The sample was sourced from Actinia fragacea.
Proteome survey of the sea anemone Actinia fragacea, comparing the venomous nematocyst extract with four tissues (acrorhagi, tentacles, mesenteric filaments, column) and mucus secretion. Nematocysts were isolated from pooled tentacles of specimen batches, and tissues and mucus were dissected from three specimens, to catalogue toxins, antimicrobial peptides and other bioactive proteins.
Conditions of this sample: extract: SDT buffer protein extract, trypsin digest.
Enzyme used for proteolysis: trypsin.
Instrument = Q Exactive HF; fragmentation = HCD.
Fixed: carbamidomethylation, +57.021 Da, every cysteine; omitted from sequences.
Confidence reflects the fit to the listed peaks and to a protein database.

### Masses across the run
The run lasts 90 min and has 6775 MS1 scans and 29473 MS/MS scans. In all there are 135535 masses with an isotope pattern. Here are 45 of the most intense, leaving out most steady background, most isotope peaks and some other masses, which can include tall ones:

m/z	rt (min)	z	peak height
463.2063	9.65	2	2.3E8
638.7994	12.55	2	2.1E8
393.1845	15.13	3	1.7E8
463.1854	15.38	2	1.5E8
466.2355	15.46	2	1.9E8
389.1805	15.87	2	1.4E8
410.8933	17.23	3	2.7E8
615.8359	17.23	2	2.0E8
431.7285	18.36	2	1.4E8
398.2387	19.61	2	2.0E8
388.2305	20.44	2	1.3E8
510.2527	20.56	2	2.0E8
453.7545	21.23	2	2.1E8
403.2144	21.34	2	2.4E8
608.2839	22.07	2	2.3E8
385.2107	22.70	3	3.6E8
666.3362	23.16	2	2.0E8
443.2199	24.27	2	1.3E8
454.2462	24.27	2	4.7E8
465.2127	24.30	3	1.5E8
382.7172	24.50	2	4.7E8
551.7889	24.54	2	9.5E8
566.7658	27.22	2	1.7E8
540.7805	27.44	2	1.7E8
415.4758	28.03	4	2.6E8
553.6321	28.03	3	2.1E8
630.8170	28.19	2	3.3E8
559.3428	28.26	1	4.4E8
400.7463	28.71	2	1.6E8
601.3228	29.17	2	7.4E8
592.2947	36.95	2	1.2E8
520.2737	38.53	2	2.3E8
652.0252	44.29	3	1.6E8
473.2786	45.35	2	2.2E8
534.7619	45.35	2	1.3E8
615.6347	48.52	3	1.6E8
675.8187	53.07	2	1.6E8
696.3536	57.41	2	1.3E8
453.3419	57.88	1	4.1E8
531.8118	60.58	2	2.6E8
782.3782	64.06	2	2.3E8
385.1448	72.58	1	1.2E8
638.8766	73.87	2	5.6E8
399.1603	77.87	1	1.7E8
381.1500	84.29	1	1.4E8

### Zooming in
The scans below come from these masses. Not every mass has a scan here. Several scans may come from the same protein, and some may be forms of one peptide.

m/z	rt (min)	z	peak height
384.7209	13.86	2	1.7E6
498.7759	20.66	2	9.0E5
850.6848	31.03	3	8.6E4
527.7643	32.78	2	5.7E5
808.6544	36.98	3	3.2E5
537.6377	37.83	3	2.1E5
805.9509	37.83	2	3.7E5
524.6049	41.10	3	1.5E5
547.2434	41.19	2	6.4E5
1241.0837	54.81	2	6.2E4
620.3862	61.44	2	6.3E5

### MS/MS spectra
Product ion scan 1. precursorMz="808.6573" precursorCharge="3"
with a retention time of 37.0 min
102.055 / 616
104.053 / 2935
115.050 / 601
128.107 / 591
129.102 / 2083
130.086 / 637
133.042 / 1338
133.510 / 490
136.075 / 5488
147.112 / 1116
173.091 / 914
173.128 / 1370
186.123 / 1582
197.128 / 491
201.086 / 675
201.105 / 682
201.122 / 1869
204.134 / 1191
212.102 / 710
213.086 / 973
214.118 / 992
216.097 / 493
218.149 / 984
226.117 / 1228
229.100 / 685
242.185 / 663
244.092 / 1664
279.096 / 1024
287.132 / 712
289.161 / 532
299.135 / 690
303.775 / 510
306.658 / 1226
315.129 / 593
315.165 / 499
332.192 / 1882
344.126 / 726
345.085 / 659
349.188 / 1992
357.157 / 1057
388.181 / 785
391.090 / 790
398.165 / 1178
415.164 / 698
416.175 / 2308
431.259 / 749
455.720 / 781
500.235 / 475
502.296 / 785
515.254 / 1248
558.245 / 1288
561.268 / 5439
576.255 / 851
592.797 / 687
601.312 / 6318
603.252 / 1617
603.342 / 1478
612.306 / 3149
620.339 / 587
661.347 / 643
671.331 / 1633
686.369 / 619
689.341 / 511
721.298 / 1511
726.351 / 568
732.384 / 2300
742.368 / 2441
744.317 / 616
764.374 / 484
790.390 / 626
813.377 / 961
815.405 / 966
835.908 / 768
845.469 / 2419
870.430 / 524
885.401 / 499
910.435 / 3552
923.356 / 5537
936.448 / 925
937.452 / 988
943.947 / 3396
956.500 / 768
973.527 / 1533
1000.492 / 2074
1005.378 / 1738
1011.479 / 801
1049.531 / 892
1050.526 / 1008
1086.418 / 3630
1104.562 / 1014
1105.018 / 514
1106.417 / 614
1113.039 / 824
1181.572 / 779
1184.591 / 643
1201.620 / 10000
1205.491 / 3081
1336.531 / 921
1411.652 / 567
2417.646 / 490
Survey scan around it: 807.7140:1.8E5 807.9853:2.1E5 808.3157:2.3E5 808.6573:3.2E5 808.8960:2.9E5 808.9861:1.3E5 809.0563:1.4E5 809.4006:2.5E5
Potential peptides: {"VTLKEDECDDMYDSCPDMAK isolated at M+2": "99%"}
Interpreted peaks: 923.356 -> y8, 136.075 -> imm(Y), 561.268 -> y5, 1086.418 -> y9, 1205.491 -> b10, 104.053 -> imm(M), 129.102 -> y1-H2O, 349.188 -> y3, 201.122 -> b2, 603.252 -> b10(2+), 721.298 -> y6, 173.128 -> a2, 133.042 -> imm(C(cam)), 147.112 -> y1, 218.149 -> y2, 815.405 -> b7, 1336.531 -> b11, 391.090 -> internal-CDD, 344.126 -> internal-PDM, 415.164 -> internal-PDMA, 130.086 -> y1-NH3, 686.369 -> b6, 102.055 -> imm(E)

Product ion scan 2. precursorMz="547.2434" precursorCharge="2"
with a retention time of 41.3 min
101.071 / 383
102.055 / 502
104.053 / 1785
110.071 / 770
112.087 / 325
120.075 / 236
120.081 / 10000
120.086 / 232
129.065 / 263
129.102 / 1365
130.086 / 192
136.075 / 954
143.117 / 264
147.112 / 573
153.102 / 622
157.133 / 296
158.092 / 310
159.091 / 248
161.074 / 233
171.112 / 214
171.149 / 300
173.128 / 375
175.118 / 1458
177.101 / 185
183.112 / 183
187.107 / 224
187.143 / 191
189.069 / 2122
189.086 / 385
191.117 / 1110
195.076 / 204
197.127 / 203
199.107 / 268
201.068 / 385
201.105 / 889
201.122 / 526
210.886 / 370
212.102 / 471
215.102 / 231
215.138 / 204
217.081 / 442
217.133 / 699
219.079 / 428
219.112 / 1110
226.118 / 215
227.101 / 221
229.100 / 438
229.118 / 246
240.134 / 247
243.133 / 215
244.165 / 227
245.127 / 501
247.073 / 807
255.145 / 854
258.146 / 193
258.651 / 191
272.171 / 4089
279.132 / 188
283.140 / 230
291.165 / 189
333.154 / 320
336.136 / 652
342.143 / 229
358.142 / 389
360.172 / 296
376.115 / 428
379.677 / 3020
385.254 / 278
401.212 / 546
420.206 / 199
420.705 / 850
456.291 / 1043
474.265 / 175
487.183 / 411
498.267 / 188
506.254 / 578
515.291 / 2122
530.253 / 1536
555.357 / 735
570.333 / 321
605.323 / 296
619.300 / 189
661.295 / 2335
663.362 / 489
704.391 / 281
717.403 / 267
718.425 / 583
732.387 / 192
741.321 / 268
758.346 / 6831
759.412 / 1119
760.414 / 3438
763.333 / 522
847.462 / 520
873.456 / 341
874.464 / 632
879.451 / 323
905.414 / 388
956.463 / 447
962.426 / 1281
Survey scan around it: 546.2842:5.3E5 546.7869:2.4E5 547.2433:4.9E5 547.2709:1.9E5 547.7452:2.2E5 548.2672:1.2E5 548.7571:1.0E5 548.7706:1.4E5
Potential peptides: {"MGFPMEEPR": "99%"}
Interpreted peaks: 120.081 -> imm(F), 758.346 -> y6, 272.171 -> y2, 379.677 -> y6(2+), 661.295 -> y5, 189.069 -> b2, 104.053 -> imm(M), 530.253 -> y4, 175.118 -> y1, 201.105 -> internal-PM-CO, 255.145 -> y2-NH3, 217.133 -> internal-FP-CO, 336.136 -> b3, 401.212 -> y3, 102.055 -> imm(E), 245.127 -> internal-FP, 229.100 -> internal-PM, 487.183 -> internal-PMEE, 358.142 -> internal-PME, 905.414 -> y7, 112.087 -> imm(R-NH3), 158.092 -> y1-NH3, 741.321 -> y6-NH3, 199.107 -> internal-EP-CO, 161.074 -> a2, 227.101 -> internal-EP

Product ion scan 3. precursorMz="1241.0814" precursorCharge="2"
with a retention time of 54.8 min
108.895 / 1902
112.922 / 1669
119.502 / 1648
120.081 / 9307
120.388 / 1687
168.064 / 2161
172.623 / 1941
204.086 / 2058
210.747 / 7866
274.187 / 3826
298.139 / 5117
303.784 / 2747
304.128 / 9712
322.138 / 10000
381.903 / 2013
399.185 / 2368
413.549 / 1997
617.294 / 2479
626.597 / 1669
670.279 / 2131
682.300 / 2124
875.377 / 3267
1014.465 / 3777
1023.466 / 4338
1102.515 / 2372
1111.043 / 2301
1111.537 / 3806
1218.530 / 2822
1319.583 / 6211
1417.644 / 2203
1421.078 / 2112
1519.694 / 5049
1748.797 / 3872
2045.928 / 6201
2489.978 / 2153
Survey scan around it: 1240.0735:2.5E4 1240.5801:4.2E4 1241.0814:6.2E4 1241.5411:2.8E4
Potential peptides: {"SSFIPAETQTVTDQ[+0.9840]VEEGGNDVR isolated at M+1": "85%"}
Interpreted peaks: 322.138 -> b3, 304.128 -> b3-H2O, 120.081 -> imm(F), 1319.583 -> y12, 2045.928 -> y19, 298.139 -> internal-PAE, 1519.694 -> y14, 1023.466 -> y19(2+), 1748.797 -> y16, 274.187 -> y2, 1014.465 -> y19-H2O(2+), 875.377 -> y8, 1218.530 -> y11, 617.294 -> y6, 399.185 -> internal-PAET

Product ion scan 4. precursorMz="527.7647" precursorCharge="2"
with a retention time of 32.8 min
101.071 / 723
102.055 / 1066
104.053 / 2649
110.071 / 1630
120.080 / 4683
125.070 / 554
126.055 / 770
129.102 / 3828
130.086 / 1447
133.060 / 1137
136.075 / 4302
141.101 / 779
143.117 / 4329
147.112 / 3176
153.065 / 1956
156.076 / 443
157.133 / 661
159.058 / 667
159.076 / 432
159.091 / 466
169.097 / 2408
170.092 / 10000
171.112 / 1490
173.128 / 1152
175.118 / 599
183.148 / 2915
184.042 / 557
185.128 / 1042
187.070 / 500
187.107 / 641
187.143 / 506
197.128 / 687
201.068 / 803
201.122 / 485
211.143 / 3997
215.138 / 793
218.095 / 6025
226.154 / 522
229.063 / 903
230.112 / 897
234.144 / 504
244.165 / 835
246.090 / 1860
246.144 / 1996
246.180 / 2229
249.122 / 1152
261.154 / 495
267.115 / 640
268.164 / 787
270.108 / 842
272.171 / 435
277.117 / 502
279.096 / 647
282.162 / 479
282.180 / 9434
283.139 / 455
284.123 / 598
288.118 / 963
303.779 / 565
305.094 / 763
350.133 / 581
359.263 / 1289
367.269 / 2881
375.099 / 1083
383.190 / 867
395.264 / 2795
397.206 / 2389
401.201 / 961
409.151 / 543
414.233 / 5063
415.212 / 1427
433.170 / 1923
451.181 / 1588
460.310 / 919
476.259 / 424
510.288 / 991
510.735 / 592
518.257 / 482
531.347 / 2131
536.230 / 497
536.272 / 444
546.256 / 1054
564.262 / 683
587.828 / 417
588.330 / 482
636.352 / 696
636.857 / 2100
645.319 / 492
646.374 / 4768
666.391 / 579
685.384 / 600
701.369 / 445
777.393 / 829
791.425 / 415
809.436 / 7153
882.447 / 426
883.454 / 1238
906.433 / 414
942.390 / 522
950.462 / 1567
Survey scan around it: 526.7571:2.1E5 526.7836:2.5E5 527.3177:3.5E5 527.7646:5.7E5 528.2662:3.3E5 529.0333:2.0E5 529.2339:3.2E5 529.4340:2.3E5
Potential peptides: {"NMYDATIVK": "99%"}
Interpreted peaks: 809.436 -> y7, 218.095 -> a2, 646.374 -> y6, 136.075 -> imm(Y), 129.102 -> y1-H2O, 147.112 -> y1, 104.053 -> imm(M), 246.180 -> y2, 531.347 -> y5, 246.090 -> b2, 451.181 -> internal-YDAT, 130.086 -> y1-NH3, 359.263 -> y3, 288.118 -> internal-DAT, 401.201 -> internal-DATI, 460.310 -> y4, 229.063 -> b2-NH3, 270.108 -> internal-DAT-H2O, 350.133 -> internal-YDA, 409.151 -> b3, 791.425 -> y7-H2O

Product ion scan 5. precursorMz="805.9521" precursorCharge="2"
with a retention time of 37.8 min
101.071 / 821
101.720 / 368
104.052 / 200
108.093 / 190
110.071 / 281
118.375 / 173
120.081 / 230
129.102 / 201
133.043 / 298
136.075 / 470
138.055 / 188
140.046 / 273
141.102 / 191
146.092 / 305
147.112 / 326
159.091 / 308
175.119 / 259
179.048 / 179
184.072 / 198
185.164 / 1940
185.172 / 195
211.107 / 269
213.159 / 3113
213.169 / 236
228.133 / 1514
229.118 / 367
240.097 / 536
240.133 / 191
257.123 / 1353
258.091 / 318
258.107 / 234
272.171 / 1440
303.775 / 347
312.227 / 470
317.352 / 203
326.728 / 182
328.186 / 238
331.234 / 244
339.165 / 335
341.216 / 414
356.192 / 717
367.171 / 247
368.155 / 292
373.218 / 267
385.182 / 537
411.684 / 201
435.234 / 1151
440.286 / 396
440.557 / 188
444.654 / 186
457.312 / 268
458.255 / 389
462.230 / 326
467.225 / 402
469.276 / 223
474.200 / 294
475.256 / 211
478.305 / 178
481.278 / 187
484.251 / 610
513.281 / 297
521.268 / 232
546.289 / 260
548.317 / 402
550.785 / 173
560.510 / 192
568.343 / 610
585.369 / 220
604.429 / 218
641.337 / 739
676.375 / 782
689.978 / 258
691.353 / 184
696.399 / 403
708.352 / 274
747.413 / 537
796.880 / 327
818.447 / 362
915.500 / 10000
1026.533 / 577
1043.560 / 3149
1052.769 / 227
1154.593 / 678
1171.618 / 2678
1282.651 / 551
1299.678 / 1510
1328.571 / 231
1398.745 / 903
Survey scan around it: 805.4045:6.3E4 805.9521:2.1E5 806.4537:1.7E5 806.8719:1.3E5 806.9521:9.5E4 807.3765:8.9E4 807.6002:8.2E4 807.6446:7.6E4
Potential peptides: {"VIVQQQPAAQIYPR": "99%"}
Interpreted peaks: 915.500 -> y8, 1043.560 -> y9, 213.159 -> b2, 1171.618 -> y10, 185.164 -> a2, 228.133 -> internal-VQ, 1299.678 -> y11, 272.171 -> y2, 257.123 -> internal-QQ, 435.234 -> y3, 1398.745 -> y12, 101.071 -> imm(Q), 676.375 -> y5, 356.192 -> internal-VQQ, 1154.593 -> y10-NH3, 568.343 -> b5, 484.251 -> internal-VQQQ, 1026.533 -> y9-NH3, 1282.651 -> y11-NH3, 385.182 -> internal-QQQ, 747.413 -> y6, 312.227 -> b3, 136.075 -> imm(Y), 341.216 -> internal-IVQ, 696.399 -> b6, 548.317 -> y4, 440.286 -> b4, 458.255 -> y8(2+), 818.447 -> y7, 175.119 -> y1, 469.276 -> internal-IVQQ, 240.133 -> internal-PAA, 481.278 -> internal-PAAQI

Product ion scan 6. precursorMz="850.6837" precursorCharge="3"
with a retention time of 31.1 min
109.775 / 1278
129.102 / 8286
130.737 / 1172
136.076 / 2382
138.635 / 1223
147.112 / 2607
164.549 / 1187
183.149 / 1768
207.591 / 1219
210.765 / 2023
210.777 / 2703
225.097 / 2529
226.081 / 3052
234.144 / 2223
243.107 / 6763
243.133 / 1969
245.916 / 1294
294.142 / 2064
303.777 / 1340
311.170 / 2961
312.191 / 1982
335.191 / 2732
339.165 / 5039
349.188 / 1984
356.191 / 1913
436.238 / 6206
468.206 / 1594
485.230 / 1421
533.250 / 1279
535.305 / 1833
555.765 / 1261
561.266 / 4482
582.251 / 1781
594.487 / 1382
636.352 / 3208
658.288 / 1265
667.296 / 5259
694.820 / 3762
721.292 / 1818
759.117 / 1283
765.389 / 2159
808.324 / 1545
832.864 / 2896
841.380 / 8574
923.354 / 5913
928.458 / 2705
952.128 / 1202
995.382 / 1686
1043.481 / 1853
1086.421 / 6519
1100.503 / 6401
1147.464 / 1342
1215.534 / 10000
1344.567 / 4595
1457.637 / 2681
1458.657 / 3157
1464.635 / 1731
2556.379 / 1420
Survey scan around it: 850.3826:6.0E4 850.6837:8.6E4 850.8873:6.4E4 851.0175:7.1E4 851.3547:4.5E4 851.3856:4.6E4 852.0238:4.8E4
Potential peptides: {"KVTLKEDECDDMYDSCPDMAK": "90%"}
Interpreted peaks: 129.102 -> y1-H2O, 1086.421 -> y9, 923.354 -> y8, 667.296 -> b11(2+), 561.266 -> y5, 147.112 -> y1, 136.076 -> imm(Y), 349.188 -> y3, 312.191 -> b3-NH3, 721.292 -> y6, 1464.635 -> b12, 995.382 -> b16(2+), 808.324 -> y7, 658.288 -> b11-H2O(2+)

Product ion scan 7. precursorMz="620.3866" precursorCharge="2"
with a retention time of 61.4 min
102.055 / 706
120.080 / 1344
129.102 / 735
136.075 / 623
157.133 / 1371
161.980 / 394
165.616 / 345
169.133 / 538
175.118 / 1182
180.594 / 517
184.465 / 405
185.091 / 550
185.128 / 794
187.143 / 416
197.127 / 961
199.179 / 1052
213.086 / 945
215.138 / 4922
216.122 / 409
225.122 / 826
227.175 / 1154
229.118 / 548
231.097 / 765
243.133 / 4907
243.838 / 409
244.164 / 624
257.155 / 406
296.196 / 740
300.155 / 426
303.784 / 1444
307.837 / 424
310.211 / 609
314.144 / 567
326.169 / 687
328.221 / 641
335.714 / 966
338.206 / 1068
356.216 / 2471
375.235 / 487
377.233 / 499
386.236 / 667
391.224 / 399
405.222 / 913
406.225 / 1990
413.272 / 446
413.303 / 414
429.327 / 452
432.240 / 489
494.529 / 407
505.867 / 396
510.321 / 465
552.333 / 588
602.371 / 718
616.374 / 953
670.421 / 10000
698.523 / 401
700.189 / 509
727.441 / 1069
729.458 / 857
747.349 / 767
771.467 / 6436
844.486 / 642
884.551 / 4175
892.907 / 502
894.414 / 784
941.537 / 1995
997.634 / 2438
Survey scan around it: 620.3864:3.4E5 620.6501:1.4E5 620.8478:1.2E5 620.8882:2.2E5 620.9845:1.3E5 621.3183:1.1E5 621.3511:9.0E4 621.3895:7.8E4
Potential peptides: {"ELLLTPVVISR": "99%"}
Interpreted peaks: 670.421 -> y6, 771.467 -> y7, 215.138 -> a2, 243.133 -> b2, 884.551 -> y8, 356.216 -> b3, 997.634 -> y9, 175.118 -> y1, 227.175 -> internal-LL, 338.206 -> b3-H2O, 199.179 -> internal-LL-CO, 335.714 -> y6(2+), 197.127 -> internal-PV, 225.122 -> b2-H2O, 296.196 -> internal-PVV, 102.055 -> a1, 386.236 -> y7(2+), 328.221 -> a3, 552.333 -> b5-H2O, 169.133 -> internal-PV-CO, 377.233 -> y7-H2O(2+), 375.235 -> y3

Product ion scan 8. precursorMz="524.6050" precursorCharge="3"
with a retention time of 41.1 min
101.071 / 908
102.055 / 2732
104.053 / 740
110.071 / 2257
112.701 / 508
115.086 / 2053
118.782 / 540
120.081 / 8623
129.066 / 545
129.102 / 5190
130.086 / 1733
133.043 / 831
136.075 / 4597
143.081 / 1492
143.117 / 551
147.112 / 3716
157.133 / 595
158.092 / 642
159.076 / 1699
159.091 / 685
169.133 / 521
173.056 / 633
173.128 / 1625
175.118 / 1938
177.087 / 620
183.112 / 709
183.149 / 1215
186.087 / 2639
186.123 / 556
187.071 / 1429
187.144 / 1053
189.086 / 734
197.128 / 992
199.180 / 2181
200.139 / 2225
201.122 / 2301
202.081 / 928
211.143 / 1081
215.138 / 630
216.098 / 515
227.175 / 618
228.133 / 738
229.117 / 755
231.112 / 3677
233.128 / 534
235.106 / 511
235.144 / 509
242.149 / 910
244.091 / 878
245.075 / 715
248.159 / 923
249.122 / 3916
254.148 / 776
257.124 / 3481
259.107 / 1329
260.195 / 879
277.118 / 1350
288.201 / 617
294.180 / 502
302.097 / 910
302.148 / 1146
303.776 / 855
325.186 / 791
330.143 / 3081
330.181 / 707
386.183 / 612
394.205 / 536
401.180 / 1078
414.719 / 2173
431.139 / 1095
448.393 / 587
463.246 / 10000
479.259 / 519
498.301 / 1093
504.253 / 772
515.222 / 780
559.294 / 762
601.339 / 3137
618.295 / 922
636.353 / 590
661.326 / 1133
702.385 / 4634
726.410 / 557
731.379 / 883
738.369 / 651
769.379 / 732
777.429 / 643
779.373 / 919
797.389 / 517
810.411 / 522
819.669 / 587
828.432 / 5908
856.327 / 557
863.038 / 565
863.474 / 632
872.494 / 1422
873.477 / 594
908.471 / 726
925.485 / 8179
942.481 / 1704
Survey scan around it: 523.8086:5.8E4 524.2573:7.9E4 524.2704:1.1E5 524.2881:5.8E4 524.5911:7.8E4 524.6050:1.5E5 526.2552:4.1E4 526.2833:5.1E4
Potential peptides: {"EFAANLPPLNHGYK isolated at M+1": "99%"}
Interpreted peaks: 463.246 -> y8(2+), 120.081 -> imm(F), 925.485 -> y8, 828.432 -> y7, 129.102 -> y1-H2O, 136.075 -> imm(Y), 249.122 -> a2, 147.112 -> y1, 257.124 -> internal-AAN, 330.143 -> b3-H2O, 102.055 -> a1, 186.087 -> internal-AN, 110.071 -> imm(H), 200.139 -> internal-NL-CO, 414.719 -> y7(2+), 115.086 -> internal-AA-CO, 130.086 -> y1-NH3, 143.081 -> internal-AA, 277.118 -> b2, 259.107 -> b2-H2O, 183.149 -> internal-LP-CO, 211.143 -> internal-LP, 401.180 -> b4-H2O, 618.295 -> y5, 731.379 -> y6, 325.186 -> internal-NLP, 515.222 -> b5-H2O, 504.253 -> y4, 559.294 -> internal-PPLNH, 228.133 -> internal-NL, 158.092 -> internal-AN-CO

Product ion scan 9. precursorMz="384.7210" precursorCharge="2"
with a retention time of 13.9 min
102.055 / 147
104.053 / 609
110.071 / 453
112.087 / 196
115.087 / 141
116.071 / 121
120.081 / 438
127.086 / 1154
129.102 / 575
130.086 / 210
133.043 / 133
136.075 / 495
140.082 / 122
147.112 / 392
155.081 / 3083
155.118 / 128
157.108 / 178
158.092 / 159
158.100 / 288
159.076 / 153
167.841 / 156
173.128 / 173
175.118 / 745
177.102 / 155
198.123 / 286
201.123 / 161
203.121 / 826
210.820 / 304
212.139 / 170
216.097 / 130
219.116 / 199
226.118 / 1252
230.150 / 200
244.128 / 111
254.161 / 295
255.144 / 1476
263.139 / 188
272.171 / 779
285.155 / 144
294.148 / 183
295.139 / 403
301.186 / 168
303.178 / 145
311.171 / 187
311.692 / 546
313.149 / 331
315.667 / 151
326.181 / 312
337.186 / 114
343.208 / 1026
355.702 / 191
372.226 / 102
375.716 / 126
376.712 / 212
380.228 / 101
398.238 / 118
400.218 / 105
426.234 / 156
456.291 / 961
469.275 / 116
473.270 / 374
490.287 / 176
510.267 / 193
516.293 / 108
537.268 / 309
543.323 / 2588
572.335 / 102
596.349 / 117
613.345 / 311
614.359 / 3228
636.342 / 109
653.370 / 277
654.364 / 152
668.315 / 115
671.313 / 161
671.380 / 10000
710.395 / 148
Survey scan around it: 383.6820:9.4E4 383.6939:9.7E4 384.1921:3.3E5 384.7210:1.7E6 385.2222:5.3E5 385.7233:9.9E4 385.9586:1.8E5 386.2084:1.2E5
Potential peptides: {"PGASLAPR": "99%"}
Interpreted peaks: 671.380 -> y7, 614.359 -> y6, 155.081 -> b2, 543.323 -> y5, 255.144 -> y2-NH3, 226.118 -> b3, 127.086 -> a2, 343.208 -> y3, 456.291 -> y4, 272.171 -> y2, 175.118 -> y1, 295.139 -> b4-H2O, 313.149 -> b4, 326.181 -> y3-NH3, 254.161 -> y2-H2O, 198.123 -> a3, 653.370 -> y7-H2O, 112.087 -> imm(R-NH3), 157.108 -> y1-H2O, 173.128 -> internal-SL-CO, 201.123 -> internal-SL, 158.092 -> y1-NH3, 426.234 -> b5, 159.076 -> internal-AS, 285.155 -> a4, 216.097 -> internal-GAS, 375.716 -> precursor-H2O(2+), 398.238 -> a5, 596.349 -> y6-H2O

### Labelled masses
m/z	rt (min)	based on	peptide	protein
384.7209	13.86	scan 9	PGASLAPR	Uncharacterized protein LOC116301037 (A0A6P8IGJ0)
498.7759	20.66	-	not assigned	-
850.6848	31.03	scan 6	KVTLKEDECDDMYDSCPDMAK	Uncharacterized protein LOC116301037 (A0A6P8IGJ0)
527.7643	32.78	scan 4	NMYDATIVK	Uncharacterized protein LOC116301037 (A0A6P8IGJ0)
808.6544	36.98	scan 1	VTLKEDECDDMYDSCPDMAK isolated at M+2	Uncharacterized protein LOC116301037 (A0A6P8IGJ0)
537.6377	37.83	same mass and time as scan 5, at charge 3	VIVQQQPAAQIYPR	Uncharacterized protein LOC116301037 (A0A6P8IGJ0)
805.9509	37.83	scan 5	VIVQQQPAAQIYPR	Uncharacterized protein LOC116301037 (A0A6P8IGJ0)
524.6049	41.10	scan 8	EFAANLPPLNHGYK isolated at M+1	Uncharacterized protein LOC116301037 (A0A6P8IGJ0)
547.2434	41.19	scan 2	MGFPMEEPR	Uncharacterized protein LOC116301037 (A0A6P8IGJ0)
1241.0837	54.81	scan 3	SSFIPAETQTVTDQ[+0.9840]VEEGGNDVR isolated at M+1	Uncharacterized protein LOC116301037 (A0A6P8IGJ0)
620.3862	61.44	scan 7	ELLLTPVVISR	Actin-related protein 2/3 complex subunit 4 (A0A6P8HZG8)

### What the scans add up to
- Scans 1, 2, 3, 4, 5, 6, 8 and 9: 8 peptides of Uncharacterized protein LOC116301037 (LOC116301037, A0A6P8IGJ0, Actinia tenebrosa). These scans cover residues 159-181, 196-204, 402-422, 601-614, 668-676, 773-780 and 1143-1156 of its 3003 residues.